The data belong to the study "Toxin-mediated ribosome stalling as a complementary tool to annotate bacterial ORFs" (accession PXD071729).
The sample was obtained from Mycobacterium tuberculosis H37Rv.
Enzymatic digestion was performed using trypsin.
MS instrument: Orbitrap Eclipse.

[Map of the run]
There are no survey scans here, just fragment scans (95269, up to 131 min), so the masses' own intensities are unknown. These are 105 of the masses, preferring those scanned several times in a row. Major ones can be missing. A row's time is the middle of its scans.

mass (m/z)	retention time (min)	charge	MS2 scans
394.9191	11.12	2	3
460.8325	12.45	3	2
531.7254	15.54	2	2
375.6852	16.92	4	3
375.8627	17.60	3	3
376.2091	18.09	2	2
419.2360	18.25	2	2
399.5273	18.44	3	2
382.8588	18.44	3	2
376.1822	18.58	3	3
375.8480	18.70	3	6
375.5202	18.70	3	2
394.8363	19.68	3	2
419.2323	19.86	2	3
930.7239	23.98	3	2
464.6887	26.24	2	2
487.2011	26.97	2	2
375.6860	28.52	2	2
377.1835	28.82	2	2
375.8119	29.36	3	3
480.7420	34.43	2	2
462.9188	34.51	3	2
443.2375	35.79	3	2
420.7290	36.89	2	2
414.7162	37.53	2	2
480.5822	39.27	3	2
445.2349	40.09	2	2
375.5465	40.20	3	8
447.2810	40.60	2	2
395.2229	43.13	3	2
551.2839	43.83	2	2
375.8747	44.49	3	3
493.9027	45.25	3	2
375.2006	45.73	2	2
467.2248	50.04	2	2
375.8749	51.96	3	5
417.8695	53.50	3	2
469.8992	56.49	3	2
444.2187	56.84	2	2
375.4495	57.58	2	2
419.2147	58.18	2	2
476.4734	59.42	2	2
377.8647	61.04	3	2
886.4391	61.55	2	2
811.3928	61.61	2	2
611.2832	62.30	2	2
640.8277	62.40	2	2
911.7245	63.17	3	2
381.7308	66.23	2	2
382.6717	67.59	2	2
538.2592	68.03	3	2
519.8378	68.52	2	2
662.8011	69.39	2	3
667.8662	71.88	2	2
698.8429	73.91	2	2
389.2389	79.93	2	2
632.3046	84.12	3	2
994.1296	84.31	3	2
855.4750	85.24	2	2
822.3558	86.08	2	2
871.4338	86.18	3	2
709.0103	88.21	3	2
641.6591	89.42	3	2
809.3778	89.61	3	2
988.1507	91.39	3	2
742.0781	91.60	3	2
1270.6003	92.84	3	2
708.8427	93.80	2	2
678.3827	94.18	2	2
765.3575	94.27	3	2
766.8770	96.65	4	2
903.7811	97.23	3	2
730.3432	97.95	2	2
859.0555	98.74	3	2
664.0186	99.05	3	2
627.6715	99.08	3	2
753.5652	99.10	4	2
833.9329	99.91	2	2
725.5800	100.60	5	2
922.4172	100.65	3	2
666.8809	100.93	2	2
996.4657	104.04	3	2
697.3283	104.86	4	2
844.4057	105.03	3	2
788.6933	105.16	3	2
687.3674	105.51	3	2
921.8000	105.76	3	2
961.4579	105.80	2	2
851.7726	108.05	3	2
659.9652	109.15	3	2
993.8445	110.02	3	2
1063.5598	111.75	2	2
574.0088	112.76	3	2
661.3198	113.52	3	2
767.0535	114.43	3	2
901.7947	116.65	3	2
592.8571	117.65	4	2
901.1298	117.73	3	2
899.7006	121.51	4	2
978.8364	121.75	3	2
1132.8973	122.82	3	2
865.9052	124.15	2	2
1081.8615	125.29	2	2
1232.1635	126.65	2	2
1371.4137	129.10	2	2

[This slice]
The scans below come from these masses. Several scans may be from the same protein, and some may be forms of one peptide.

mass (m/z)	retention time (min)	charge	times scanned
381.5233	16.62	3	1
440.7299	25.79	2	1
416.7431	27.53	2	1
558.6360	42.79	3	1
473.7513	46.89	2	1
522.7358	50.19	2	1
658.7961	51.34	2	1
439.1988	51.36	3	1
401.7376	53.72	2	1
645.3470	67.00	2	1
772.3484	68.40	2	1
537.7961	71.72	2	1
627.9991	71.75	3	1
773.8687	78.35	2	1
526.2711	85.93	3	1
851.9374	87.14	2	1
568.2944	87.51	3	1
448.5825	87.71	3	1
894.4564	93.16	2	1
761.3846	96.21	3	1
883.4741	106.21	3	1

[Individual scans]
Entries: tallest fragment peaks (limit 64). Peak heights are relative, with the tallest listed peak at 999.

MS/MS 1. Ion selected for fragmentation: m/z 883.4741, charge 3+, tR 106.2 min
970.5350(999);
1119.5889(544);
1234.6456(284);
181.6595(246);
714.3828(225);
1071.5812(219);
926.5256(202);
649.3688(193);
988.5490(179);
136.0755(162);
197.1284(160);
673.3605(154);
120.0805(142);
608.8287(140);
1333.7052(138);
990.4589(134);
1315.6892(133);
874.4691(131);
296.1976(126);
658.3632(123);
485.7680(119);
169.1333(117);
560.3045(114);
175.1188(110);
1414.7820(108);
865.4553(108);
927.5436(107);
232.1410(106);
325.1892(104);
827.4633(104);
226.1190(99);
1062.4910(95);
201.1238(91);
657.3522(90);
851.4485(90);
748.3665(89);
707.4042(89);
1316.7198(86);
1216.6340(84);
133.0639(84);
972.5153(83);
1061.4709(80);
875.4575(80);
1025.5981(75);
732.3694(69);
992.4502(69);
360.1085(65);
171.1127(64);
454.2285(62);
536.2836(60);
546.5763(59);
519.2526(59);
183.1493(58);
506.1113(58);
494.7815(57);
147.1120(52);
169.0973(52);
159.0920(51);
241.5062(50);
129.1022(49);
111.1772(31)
Putative peptide: VLADHLPELMPVVYTPTVGEAIQR
Reliability: 0.99
Alternatives: none
Protein: Putative malate oxidoreductase [NAD] (mez, P9WK25)
Peak assignments: y9 = 970.5350, b10 = 1119.5889, y11 = 1234.6456, y10 = 1071.5812, b6 = 649.3688, b9 = 988.5490, imm. Y = 136.0755, PV internal = 197.1284, y6 = 673.3605, b11²⁺ = 608.8287, y12 = 1333.7052, b12 = 1315.6892, PVV internal = 296.1976, b12²⁺ = 658.3632, y9²⁺ = 485.7680, PV-CO internal = 169.1333, b10²⁺ = 560.3045, y1 = 175.1188, b13 = 1414.7820, b6²⁺ = 325.1892, TV internal = 201.1238, b11 = 1216.6340, b8 = 875.4575, b5 = 536.2836, b9²⁺ = 494.7815

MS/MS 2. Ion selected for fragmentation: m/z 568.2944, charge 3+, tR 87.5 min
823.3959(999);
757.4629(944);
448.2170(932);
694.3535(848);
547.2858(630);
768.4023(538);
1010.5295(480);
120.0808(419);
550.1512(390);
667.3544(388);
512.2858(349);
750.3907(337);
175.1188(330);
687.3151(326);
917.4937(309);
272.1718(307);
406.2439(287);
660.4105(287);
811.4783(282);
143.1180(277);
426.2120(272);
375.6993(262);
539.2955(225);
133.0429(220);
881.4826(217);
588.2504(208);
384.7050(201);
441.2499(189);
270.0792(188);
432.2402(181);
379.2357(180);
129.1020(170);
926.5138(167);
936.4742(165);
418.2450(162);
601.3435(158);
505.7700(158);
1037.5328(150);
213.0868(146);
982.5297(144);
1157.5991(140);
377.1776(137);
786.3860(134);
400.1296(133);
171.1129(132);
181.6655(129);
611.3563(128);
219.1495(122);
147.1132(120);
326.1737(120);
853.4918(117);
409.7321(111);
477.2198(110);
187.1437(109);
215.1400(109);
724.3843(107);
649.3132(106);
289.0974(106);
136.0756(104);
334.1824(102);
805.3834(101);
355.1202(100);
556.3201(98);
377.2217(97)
Putative peptide: AVEC[Carbamidomethyl]QVVC[Carbamidomethyl]PPFVAVK
Reliability: 0.99
Alternatives: none
Protein: Aminomethyltransferase (gcvT, P9WN51)
Peak assignments: y7 = 757.4629, imm. F = 120.0808, PPFVA internal = 512.2858, b6 = 687.3151, y8 = 917.4937, y6 = 660.4105, a2 = 143.1180, imm. C(cam) = 133.0429, b5 = 588.2504, PPFV internal = 441.2499, y7²⁺ = 379.2357, y1-H2O = 129.1020, b7 = 786.3860, b2 = 171.1129, PPFVAV internal = 611.3563, y1 = 147.1132
Probably mixed in: RPGDLQTLEFVASDR (3+), giving y1 = 175.1188, y3 = 377.1776, b4 = 426.2120, y4 = 448.2170, b5 = 539.2955, y5 = 547.2858, b6 = 667.3544, y6 = 694.3535, b7 = 768.4023, y7 = 823.3959, b8 = 881.4826, b9 = 1010.5295, y9 = 1037.5328, b10 = 1157.5991

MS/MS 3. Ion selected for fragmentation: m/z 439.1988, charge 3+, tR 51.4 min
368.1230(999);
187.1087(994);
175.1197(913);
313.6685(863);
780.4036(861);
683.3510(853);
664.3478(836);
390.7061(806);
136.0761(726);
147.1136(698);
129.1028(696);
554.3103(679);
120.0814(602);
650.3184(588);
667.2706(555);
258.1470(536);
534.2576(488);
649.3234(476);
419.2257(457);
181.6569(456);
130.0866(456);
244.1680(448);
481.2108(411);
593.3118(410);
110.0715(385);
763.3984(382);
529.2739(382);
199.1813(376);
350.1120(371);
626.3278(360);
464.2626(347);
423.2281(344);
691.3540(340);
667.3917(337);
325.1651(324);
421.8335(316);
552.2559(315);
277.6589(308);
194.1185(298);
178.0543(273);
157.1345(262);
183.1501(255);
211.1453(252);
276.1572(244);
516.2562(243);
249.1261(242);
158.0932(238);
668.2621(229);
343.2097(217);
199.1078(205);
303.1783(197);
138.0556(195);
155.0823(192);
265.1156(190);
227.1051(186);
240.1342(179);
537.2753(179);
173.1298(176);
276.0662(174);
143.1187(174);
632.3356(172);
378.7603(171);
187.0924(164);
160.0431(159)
Putative peptide: DDHLADPEFEK
Reliability: 0.99
Alternatives: none
Protein: Acetyltransferase (Rv3916c, O53594)
Peak assignments: b3 = 368.1230, y1 = 147.1136, y1-H2O = 129.1028, imm. F = 120.0814, b6 = 667.2706, y2-H2O = 258.1470, y4-H2O = 534.2576, y5 = 649.3234, y1-NH3 = 130.0866, b4 = 481.2108, imm. H = 110.0715, b3-H2O = 350.1120, y3 = 423.2281, y5²⁺ = 325.1651, y2 = 276.1572

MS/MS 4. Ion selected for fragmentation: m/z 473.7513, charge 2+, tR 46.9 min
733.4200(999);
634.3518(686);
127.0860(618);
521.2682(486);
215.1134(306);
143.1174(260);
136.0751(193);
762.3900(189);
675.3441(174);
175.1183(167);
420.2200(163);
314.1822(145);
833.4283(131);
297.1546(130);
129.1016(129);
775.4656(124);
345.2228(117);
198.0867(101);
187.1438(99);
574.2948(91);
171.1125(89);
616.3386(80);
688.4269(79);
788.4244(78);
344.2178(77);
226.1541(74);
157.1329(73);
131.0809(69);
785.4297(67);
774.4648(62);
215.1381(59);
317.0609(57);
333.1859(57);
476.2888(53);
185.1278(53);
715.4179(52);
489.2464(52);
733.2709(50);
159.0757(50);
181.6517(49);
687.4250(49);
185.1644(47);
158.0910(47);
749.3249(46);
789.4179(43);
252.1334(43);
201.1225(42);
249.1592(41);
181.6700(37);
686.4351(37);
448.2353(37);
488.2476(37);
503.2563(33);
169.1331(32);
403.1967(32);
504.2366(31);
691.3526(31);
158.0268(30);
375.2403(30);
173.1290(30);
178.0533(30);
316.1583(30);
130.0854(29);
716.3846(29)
Putative peptide: SALTNDLGR
Reliability: 0.75
Alternatives: something unlisted 0.25
Protein: Aminomethyltransferase (gcvT, P9WN51), if the peptide is right
Peak assignments: y2-NH3 = 215.1134, y6 = 675.3441, y1 = 175.1183, y3 = 345.2228, y5 = 574.2948, y7 = 788.4244, a2 = 131.0809, b2 = 159.0757, y1-NH3 = 158.0910

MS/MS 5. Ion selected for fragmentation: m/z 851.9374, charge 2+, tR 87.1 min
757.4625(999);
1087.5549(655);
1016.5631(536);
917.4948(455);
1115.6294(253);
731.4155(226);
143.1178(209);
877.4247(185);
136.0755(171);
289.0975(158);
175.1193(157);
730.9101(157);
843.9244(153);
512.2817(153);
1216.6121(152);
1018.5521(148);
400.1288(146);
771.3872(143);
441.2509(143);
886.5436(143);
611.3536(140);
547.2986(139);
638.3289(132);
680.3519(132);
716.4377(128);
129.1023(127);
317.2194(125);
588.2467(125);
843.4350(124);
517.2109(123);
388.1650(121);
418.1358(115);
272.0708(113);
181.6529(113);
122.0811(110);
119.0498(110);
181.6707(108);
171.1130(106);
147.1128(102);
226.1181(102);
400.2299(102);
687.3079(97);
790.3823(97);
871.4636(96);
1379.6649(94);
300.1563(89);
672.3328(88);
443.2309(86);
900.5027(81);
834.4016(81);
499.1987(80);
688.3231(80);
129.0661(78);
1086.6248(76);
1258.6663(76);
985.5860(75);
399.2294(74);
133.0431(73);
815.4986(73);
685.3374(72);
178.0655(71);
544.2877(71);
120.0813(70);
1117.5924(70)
The same neutral mass as scan 2, at another charge and at about the same time. Recurring here: that scan's b2, b5, b6, y1, y7 and y8.
Putative peptide: AVEC[Carbamidomethyl]QVVC[Carbamidomethyl]PPFVAVK
Reliability: 0.99
Alternatives: none
Protein: Aminomethyltransferase (gcvT, P9WN51)
Peak assignments: y7 = 757.4625, y9 = 1016.5631, y8 = 917.4948, y10 = 1115.6294, a2 = 143.1178, PPFV internal = 441.2509, PPFVAV internal = 611.3536, y1-H2O = 129.1023, y3 = 317.2194, b5 = 588.2467, VEC[Carbamidomethyl]Q internal = 517.2109, C[Carbamidomethyl]QV internal = 388.1650, b2 = 171.1130, y1 = 147.1128, b6 = 687.3079, b3 = 300.1563, imm. C(cam) = 133.0431, imm. F = 120.0813
Probably mixed in: EPVYEPLSGADFPAGR (2+), giving y1 = 175.1193, y4 = 400.2299, y5 = 547.2986, y8 = 790.3823, y9 = 877.4247, y11 = 1087.5549, y13 = 1379.6649

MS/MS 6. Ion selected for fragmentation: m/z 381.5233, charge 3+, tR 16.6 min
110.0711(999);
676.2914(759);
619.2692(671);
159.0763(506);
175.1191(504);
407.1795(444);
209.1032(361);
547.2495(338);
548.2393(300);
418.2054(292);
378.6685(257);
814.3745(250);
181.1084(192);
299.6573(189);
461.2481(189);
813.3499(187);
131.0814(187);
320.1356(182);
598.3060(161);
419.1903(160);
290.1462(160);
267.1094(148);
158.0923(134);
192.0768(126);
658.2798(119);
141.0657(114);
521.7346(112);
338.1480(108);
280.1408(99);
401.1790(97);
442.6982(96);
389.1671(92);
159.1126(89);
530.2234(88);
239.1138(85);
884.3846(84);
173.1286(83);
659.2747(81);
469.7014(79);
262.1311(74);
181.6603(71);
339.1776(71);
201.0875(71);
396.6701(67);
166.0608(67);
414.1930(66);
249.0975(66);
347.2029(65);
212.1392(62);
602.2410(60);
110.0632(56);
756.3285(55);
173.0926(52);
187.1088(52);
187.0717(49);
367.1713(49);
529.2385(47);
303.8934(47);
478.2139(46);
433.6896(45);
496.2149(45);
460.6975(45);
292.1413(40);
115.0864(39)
Putative peptide: AGTVSEHNATR
Reliability: 0.99
Alternatives: none
Protein: Aminomethyltransferase (gcvT, P9WN51)
Peak assignments: imm. H = 110.0711, y1 = 175.1191, y7 = 814.3745, y5²⁺ = 299.6573, y4 = 461.2481, y5 = 598.3060, y1-NH3 = 158.0923, y3 = 347.2029

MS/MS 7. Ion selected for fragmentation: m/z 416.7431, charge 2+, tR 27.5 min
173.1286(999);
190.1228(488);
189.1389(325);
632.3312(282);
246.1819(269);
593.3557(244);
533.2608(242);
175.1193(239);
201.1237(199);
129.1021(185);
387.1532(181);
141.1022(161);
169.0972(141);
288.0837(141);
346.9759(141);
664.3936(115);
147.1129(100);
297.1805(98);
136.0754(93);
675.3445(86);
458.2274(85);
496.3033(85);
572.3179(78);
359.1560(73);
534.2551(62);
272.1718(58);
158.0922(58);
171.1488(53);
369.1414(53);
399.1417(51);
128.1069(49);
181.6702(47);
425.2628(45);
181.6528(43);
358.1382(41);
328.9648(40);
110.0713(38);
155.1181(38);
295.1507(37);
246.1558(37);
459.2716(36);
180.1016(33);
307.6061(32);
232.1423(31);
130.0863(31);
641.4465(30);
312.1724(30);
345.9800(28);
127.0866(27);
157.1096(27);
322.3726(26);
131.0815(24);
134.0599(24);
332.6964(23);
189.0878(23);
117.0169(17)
Putative peptide: APAPALHR
Reliability: 0.99
Alternatives: none
Protein: DNA repair protein RecO (recO, P9WHI5)
Peak assignments: y5 = 593.3557, y1 = 175.1193, a2 = 141.1022, b2 = 169.0972, y6 = 664.3936, y5²⁺ = 297.1805, y4 = 496.3033, y1-NH3 = 158.0922, y3 = 425.2628, imm. H = 110.0713, y2-NH3 = 295.1507, y2 = 312.1724, y1-H2O = 157.1096, y6²⁺ = 332.6964

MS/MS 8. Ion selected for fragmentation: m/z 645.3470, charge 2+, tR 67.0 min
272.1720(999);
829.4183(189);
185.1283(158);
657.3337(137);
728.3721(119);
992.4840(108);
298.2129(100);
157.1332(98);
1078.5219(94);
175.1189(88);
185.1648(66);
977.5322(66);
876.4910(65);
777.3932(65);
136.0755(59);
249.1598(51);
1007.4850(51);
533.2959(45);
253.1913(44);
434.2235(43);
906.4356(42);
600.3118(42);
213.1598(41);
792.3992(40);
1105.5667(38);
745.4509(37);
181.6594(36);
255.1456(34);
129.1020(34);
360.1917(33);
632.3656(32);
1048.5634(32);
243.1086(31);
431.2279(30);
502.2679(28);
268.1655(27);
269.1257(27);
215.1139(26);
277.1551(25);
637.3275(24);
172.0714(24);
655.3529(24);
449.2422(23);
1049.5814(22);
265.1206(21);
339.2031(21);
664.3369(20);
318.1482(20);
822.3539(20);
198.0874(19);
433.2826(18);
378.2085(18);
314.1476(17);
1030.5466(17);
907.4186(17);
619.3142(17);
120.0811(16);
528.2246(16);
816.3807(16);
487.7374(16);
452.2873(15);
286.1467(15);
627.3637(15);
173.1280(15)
Putative peptide: LALYTAGGGVDPR
Reliability: 0.99
Alternatives: none
Protein: Putative malate oxidoreductase [NAD] (mez, P9WK25)
Peak assignments: y2 = 272.1720, y9 = 829.4183, b2 = 185.1283, y7 = 657.3337, y8 = 728.3721, y10 = 992.4840, b3 = 298.2129, a2 = 157.1332, y1 = 175.1189, imm. Y = 136.0755, LY-CO internal = 249.1598, y6 = 600.3118, y11 = 1105.5667, y2-NH3 = 255.1456, LY internal = 277.1551, ALYT internal = 449.2422, YT internal = 265.1206, y10-H2O²⁺ = 487.7374
Probably mixed in: GGGAATMLVVGTEK (2+), giving b3 = 172.0714, b4 = 243.1086, b5 = 314.1476, y4 = 434.2235, y5 = 533.2959, y6 = 632.3656, y7 = 745.4509, y8 = 876.4910, y9 = 977.5322

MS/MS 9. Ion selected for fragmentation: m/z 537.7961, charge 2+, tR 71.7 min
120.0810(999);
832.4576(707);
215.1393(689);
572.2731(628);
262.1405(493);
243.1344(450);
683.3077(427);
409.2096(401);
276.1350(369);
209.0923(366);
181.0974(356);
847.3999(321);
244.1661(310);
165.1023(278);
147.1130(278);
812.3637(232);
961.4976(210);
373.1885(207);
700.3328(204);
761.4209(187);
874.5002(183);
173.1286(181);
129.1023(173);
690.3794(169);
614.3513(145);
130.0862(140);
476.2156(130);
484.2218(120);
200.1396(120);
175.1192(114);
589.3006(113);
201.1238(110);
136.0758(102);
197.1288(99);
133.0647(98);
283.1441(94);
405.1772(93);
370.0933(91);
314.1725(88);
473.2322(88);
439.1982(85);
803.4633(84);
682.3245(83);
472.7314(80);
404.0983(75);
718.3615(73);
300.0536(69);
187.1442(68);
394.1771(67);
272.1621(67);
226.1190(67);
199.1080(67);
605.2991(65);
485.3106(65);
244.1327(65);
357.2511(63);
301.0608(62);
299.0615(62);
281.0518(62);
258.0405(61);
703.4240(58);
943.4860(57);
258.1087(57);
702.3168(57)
Putative peptide: LEAFEQLPK
Reliability: 0.99
Alternatives: none
Protein: Acetyltransferase (Rv3916c, O53594)
Peak assignments: imm. F = 120.0810, y7 = 832.4576, a2 = 215.1393, b5-H2O = 572.2731, b2 = 243.1344, y2 = 244.1661, y1 = 147.1130, y8 = 961.4976, b6-H2O = 700.3328, y6 = 761.4209, y1-H2O = 129.1023, y5 = 614.3513, y1-NH3 = 130.0862, AFEQ internal = 476.2156, FEQ internal = 405.1772, b3 = 314.1725, y4 = 485.3106, y3 = 357.2511, y8-H2O = 943.4860, EQ internal = 258.1087

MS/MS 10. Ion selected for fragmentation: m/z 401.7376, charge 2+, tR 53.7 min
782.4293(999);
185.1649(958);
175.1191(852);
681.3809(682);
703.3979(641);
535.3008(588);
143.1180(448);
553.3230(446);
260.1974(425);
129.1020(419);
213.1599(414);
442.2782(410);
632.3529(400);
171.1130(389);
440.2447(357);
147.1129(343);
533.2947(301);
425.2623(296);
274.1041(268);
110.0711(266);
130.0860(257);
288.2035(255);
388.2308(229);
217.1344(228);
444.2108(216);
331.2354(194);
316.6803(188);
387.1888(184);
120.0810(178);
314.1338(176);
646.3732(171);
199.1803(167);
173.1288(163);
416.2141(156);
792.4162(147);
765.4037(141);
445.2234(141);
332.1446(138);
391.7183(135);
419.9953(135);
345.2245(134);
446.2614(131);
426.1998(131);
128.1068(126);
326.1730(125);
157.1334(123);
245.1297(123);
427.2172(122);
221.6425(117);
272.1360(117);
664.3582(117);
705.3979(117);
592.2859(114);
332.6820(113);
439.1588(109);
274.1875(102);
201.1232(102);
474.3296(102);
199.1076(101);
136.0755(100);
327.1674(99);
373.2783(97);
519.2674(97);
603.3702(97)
Putative peptide: VGLSDAIK
Reliability: 0.99
Alternatives: none
Protein: Putative malate oxidoreductase [NAD] (mez, P9WK25)
Peak assignments: y7 = 703.3979, y2 = 260.1974, a2 = 129.1020, y1 = 147.1129, y5 = 533.2947, y1-NH3 = 130.0860, y3 = 331.2354, y6 = 646.3732, y4 = 446.2614
Probably mixed in: VLIPTQQHIR (3+), giving y1 = 175.1191, b2 = 213.1599, y2 = 288.2035, y3 = 425.2623, y4 = 553.3230, y5 = 681.3809, y6 = 782.4293

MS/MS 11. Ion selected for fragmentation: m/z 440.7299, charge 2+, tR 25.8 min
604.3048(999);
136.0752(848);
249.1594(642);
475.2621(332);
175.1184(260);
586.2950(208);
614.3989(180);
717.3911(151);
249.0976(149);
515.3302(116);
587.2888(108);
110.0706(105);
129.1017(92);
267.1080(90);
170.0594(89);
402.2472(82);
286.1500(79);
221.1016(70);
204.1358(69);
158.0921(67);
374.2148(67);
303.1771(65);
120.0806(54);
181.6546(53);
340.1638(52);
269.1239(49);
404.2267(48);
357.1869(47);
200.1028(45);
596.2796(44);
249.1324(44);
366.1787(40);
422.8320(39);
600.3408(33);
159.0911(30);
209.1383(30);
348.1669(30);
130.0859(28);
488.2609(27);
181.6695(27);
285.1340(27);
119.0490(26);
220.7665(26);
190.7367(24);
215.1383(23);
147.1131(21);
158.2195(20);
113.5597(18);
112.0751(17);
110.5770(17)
Putative peptide: YIETAQR
Reliability: 0.99
Alternatives: none
Protein: Putative malate oxidoreductase [NAD] (mez, P9WK25)
Peak assignments: y5 = 604.3048, imm. Y = 136.0752, a2 = 249.1594, y4 = 475.2621, y1 = 175.1184, y5-H2O = 586.2950, y6 = 717.3911, y2-NH3 = 286.1500, y1-NH3 = 158.0921, y3 = 374.2148, y2 = 303.1771, y3-NH3 = 357.1869, AQ internal = 200.1028

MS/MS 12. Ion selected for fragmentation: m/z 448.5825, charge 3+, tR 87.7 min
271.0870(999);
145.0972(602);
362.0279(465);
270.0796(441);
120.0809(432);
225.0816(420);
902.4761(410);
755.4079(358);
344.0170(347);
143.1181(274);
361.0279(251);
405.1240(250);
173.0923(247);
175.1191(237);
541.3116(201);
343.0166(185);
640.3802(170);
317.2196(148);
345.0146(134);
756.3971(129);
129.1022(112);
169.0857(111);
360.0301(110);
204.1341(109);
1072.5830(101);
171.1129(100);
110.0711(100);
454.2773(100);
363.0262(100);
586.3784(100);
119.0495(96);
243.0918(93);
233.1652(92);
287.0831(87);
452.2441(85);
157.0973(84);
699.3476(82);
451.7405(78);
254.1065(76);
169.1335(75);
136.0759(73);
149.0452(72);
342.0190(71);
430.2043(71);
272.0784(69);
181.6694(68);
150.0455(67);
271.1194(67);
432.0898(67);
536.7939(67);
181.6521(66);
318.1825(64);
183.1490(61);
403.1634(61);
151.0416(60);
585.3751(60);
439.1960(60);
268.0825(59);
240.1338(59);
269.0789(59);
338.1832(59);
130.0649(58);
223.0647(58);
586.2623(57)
Putative peptide: TAVGLFDVSHLGK
Reliability: 0.99
Alternatives: none
Protein: Aminomethyltransferase (gcvT, P9WN51)
Peak assignments: a2 = 145.0972, imm. F = 120.0809, y8 = 902.4761, y7 = 755.4079, b2 = 173.0923, y5 = 541.3116, y6 = 640.3802, y3 = 317.2196, y1-H2O = 129.1022, y2 = 204.1341, y10 = 1072.5830, imm. H = 110.0711, y4 = 454.2773, y8²⁺+i = 452.2441, y8²⁺ = 451.7405, y10²⁺ = 536.7939, GLF internal = 318.1825, DVSH internal = 439.1960, SHL internal = 338.1832

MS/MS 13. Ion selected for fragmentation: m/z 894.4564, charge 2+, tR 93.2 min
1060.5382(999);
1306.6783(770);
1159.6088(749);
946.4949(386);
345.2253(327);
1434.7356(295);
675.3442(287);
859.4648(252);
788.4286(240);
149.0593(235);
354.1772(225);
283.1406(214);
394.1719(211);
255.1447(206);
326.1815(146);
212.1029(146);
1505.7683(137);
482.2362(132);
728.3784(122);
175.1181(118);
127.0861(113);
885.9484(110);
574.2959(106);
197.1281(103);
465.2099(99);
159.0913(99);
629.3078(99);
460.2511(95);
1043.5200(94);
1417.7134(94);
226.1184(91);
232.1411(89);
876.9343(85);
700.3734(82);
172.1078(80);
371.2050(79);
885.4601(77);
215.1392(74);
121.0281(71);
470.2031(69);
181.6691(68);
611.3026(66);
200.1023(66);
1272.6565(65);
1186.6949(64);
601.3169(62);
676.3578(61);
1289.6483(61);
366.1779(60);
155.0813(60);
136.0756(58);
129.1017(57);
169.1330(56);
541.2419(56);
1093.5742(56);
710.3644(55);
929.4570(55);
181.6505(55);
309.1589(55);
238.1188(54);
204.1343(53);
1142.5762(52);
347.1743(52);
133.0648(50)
Putative peptide: GPGAAQFVNSALTNDLGR
Reliability: 0.99
Alternatives: none
Protein: Aminomethyltransferase (gcvT, P9WN51)
Peak assignments: y10 = 1060.5382, y12 = 1306.6783, y11 = 1159.6088, y9 = 946.4949, y3 = 345.2253, y13 = 1434.7356, y6 = 675.3442, y8 = 859.4648, y7 = 788.4286, b5 = 354.1772, b4 = 283.1406, a4 = 255.1447, a5 = 326.1815, b3 = 212.1029, y14 = 1505.7683, b6 = 482.2362, b8 = 728.3784, y1 = 175.1181, a2 = 127.0861, prec-NH3²⁺ = 885.9484, y5 = 574.2959, LT-H2O internal = 197.1281, b6-NH3 = 465.2099, b7 = 629.3078, y4 = 460.2511, y10-NH3 = 1043.5200, y13-NH3 = 1417.7134, PGA internal = 226.1184, y2 = 232.1411, AQ-CO internal = 172.1078, prec-H2O²⁺ = 885.4601, LT internal = 215.1392, AQ internal = 200.1023, y12-NH3 = 1289.6483, b2 = 155.0813, b8-H2O = 710.3644, b10 = 929.4570, y11-NH3 = 1142.5762, AQF internal = 347.1743

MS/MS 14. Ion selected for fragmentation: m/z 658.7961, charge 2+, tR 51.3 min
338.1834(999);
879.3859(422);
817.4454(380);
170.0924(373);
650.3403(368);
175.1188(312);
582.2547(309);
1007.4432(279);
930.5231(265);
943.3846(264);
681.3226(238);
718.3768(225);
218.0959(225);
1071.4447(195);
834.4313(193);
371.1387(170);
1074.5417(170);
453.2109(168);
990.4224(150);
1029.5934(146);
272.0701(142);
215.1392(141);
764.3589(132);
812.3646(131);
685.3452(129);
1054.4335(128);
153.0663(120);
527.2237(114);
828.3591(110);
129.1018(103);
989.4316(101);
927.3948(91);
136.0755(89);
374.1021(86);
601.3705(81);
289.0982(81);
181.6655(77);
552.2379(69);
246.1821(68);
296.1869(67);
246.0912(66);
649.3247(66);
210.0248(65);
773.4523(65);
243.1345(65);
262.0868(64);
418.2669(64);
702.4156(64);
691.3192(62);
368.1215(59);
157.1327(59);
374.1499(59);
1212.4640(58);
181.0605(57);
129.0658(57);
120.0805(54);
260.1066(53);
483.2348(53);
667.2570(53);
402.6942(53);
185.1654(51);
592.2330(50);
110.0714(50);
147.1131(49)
Putative peptide: no confident match

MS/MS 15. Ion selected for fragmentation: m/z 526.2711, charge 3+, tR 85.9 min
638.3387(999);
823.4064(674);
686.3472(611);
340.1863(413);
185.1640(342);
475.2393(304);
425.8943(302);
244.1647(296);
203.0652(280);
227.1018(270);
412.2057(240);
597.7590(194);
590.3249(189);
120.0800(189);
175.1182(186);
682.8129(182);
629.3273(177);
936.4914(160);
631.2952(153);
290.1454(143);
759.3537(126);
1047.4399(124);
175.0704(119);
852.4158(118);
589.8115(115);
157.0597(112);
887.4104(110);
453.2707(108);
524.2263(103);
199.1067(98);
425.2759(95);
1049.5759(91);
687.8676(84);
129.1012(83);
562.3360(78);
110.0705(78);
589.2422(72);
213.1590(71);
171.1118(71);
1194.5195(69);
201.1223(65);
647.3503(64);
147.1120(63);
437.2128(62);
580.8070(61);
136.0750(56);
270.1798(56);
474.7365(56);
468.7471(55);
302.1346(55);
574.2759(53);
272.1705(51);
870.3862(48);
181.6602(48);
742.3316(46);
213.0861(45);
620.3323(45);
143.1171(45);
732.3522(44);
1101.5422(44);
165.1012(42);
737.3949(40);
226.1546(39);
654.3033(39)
Putative peptide: SDVPELIHGPLEDR
Reliability: 0.99
Alternatives: none
Protein: Aminomethyltransferase (gcvT, P9WN51)
Peak assignments: y11²⁺ = 638.3387, y7 = 823.4064, y6 = 686.3472, PEL internal = 340.1863, y11³⁺ = 425.8943, b2 = 203.0652, PE internal = 227.1018, y7²⁺ = 412.2057, PELIH internal = 590.3249, y1 = 175.1182, y5 = 629.3273, y8 = 936.4914, y2 = 290.1454, a2 = 175.0704, y10²⁺ = 589.8115, PELI internal = 453.2707, PE-CO internal = 199.1067, y9 = 1049.5759, y12²⁺ = 687.8676, imm. H = 110.0705, PELIHG internal = 647.3503, y10-H2O²⁺ = 580.8070, b9²⁺ = 474.7365, y8²⁺ = 468.7471, b3 = 302.1346
Probably mixed in: LVGLFC[Carbamidomethyl]QQGHFDR (3+), giving b2 = 213.1590, b3 = 270.1798, y3 = 437.2128, y4 = 574.2759, y5 = 631.2952, y6 = 759.3537, y7 = 887.4104, y8 = 1047.4399

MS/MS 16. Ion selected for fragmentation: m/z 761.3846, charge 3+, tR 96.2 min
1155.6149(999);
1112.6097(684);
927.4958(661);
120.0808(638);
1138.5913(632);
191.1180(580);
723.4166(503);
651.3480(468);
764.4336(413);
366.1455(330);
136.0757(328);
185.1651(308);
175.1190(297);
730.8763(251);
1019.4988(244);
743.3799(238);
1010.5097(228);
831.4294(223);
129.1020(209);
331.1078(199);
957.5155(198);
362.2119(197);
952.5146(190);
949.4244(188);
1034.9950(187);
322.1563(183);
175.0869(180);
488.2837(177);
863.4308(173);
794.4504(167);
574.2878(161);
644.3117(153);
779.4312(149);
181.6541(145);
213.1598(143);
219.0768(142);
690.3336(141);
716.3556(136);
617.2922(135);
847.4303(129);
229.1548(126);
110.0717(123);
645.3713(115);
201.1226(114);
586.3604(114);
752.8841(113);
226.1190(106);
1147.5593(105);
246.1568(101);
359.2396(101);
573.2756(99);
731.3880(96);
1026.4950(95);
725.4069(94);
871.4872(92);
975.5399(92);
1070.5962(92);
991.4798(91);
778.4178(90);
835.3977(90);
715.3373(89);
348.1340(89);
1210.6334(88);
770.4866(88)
Putative peptide: SHAEPPC[Carbamidomethyl]LGYVLYAPPSAVPR picked at isotope +1
Reliability: 0.75
Alternatives: something unlisted 0.25
Protein: Acetyltransferase (Rv3916c, O53594), if the peptide is right
Peak assignments: y7 = 723.4166, imm. Y = 136.0757, y1 = 175.1190, y9 = 957.5155, y7²⁺ = 362.2119, b9 = 949.4244, y8 = 794.4504, imm. H = 110.0717, y10 = 1070.5962

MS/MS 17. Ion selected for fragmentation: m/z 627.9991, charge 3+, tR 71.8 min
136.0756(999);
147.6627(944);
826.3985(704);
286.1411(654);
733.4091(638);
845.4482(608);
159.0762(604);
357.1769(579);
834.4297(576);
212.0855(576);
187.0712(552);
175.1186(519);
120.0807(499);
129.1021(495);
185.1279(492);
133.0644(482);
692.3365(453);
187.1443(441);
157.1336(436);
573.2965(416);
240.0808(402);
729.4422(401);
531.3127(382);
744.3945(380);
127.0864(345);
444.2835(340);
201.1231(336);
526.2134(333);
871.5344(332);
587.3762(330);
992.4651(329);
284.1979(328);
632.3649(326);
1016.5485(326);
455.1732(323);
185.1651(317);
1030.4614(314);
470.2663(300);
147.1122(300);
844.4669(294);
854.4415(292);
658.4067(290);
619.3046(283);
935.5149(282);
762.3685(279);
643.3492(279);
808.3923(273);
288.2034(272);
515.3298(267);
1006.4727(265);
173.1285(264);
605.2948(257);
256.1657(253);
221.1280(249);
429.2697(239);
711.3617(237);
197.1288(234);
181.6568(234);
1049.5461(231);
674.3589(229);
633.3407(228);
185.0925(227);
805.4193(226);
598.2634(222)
Putative peptide: DAVAIVYTNTTTTSPVTK
Reliability: 0.99
Alternatives: none
Protein: Probable conserved Mce associated membrane protein (Rv0178, O07422)
Peak assignments: imm. Y = 136.0756, b3 = 286.1411, y7 = 733.4091, a2 = 159.0762, b4 = 357.1769, b2 = 187.0712, y1-H2O = 129.1021, y5 = 531.3127, y4 = 444.2835, VAI internal = 284.1979, y6 = 632.3649, b5 = 470.2663, y1 = 147.1122, y9 = 935.5149, y10 = 1049.5461

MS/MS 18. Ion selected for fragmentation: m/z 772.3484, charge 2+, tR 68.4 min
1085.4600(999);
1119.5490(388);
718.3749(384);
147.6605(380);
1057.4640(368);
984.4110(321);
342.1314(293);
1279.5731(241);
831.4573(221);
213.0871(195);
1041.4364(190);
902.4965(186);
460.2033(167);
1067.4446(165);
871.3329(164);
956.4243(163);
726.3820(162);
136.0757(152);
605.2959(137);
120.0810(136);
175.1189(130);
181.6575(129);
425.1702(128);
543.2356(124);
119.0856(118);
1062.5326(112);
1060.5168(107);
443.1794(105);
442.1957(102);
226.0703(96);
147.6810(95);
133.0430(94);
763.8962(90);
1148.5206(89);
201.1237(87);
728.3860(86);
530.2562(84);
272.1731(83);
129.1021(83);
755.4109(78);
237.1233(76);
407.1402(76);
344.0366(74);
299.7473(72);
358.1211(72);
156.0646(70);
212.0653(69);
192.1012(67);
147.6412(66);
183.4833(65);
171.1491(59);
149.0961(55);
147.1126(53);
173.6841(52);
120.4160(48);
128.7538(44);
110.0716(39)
Putative peptide: YTC[Carbamidomethyl]GC[Carbamidomethyl]AILETAER
Reliability: 0.99
Alternatives: none
Protein: DNA repair protein RecO (recO, P9WHI5)
Peak assignments: y10 = 1119.5490, y6 = 718.3749, y11 = 1279.5731, y7 = 831.4573, y8 = 902.4965, imm. Y = 136.0757, y5 = 605.2959, y1 = 175.1189, y9 = 1062.5326, imm. C(cam) = 133.0430, a2 = 237.1233, b3-H2O = 407.1402

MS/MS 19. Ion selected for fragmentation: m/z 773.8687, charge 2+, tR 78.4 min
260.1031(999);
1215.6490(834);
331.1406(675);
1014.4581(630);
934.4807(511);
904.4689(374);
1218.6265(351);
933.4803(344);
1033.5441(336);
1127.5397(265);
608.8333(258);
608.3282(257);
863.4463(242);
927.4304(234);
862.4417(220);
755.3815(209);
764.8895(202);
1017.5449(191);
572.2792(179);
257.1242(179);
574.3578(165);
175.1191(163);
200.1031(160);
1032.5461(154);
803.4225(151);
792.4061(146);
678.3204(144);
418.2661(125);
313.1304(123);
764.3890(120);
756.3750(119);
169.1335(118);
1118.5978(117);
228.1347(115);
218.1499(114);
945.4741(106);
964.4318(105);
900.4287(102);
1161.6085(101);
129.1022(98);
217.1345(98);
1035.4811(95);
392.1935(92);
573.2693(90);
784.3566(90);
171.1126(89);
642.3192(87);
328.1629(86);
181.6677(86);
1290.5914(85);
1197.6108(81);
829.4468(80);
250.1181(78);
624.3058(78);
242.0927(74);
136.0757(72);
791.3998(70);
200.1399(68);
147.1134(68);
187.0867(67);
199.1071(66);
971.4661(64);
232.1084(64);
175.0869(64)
Putative peptide: AANYLSGDFAAQYR
Reliability: 0.90
Alternatives: none
Protein: Probable conserved Mce associated membrane protein (Rv0178, O07422)
Peak assignments: y9 = 1014.4581, y10 = 1127.5397, y8 = 927.4304, y6 = 755.3815, b3 = 257.1242, y1 = 175.1191, y11 = 1290.5914, imm. Y = 136.0757
Probably mixed in: AGAQGQVAAITEAAMR (2+), giving b3 = 200.1031, b4 = 328.1629, y6 = 678.3204, y8 = 862.4417, y9 = 933.4803, y10 = 1032.5461

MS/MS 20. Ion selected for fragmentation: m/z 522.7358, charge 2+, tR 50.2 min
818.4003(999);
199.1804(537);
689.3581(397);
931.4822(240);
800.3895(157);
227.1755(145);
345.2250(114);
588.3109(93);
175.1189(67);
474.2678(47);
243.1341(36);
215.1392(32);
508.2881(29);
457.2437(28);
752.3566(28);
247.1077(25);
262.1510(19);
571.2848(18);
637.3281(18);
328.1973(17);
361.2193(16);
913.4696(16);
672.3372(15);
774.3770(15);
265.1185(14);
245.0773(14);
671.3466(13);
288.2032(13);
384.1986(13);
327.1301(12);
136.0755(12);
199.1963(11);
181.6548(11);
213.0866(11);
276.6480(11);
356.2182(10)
Putative peptide: EYDEFVSR
Reliability: 0.90
Alternatives: none
Protein: Putative malate oxidoreductase [NAD] (mez, P9WK25)
Peak assignments: y1 = 175.1189, y4 = 508.2881, y6 = 752.3566, y2 = 262.1510, y5 = 637.3281, y3 = 361.2193, a2 = 265.1185, imm. Y = 136.0755
Probably mixed in: LLETNEGLR (2+), giving b2 = 227.1755, y2 = 288.2032, y3 = 345.2250, b3 = 356.2182, y4 = 474.2678, y5 = 588.3109, y6 = 689.3581, y7 = 818.4003, y8 = 931.4822

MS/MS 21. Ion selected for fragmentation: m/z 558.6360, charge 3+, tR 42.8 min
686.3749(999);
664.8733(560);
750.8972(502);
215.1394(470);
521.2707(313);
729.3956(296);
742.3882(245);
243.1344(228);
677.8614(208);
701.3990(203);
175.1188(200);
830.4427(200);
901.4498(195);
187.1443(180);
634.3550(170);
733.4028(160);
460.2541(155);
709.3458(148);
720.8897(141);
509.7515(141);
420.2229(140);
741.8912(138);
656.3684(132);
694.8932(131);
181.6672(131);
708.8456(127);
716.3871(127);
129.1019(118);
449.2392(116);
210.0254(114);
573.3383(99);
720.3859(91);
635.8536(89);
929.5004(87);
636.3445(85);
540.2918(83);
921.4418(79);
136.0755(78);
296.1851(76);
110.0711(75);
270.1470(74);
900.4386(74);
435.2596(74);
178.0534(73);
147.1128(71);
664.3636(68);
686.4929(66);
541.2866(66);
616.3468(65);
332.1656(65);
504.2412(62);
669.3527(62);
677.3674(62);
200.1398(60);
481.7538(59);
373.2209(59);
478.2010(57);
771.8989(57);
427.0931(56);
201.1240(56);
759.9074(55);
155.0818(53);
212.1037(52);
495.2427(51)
Putative peptide: unidentified

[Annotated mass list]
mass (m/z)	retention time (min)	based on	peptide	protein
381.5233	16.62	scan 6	AGTVSEHNATR	gcvT
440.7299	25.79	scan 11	YIETAQR	mez
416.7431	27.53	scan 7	APAPALHR	recO
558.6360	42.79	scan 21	not assigned	-
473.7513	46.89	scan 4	SALTNDLGR (uncertain)	gcvT, if the peptide is right
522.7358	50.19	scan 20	EYDEFVSR	mez
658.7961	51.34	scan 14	not assigned	-
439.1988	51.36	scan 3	DDHLADPEFEK	Acetyltransferase (O53594)
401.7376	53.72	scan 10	VGLSDAIK	mez
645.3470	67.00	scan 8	LALYTAGGGVDPR	mez
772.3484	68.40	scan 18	YTC[Carbamidomethyl]GC[Carbamidomethyl]AILETAER	recO
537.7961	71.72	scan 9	LEAFEQLPK	Acetyltransferase (O53594)
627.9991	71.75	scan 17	DAVAIVYTNTTTTSPVTK	Probable conserved Mce associated membrane protein (O07422)
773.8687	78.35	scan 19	AANYLSGDFAAQYR	Probable conserved Mce associated membrane protein (O07422)
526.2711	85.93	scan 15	SDVPELIHGPLEDR	gcvT
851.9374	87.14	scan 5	AVEC[Carbamidomethyl]QVVC[Carbamidomethyl]PPFVAVK	gcvT
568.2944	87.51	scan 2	AVEC[Carbamidomethyl]QVVC[Carbamidomethyl]PPFVAVK	gcvT
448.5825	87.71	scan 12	TAVGLFDVSHLGK	gcvT
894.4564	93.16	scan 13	GPGAAQFVNSALTNDLGR	gcvT
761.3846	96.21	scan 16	SHAEPPC[Carbamidomethyl]LGYVLYAPPSAVPR picked at isotope +1 (uncertain)	Acetyltransferase (O53594), if the peptide is right
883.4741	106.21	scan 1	VLADHLPELMPVVYTPTVGEAIQR	mez

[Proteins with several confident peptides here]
- Scans 1, 8, 10, 11 and 20: 5 peptides of Putative malate oxidoreductase [NAD] (mez, P9WK25). These scans cover residues 83-106, 170-182, 216-230 and 364-371 of its 548 residues.
- Scans 2, 5, 6, 12, 13 and 15: 5 peptides of Aminomethyltransferase (gcvT, P9WN51). These scans cover residues 2-15, 36-59, 64-81 and 351-365 of its 367 residues. Scan 4 may belong here too.
- Scans 3 and 9: 2 peptides of Acetyltransferase (Rv3916c, O53594). These scans cover residues 10-18 and 36-46 of its 244 residues. Scan 16 may belong here too.
- Scans 7 and 18: 2 peptides of DNA repair protein RecO (recO, P9WHI5). These scans cover residues 90-102 and 109-116 of its 265 residues.
- Scans 17 and 19: 2 peptides of Probable conserved Mce associated membrane protein (Rv0178, O07422). These scans cover residues 143-156 and 189-206 of its 244 residues.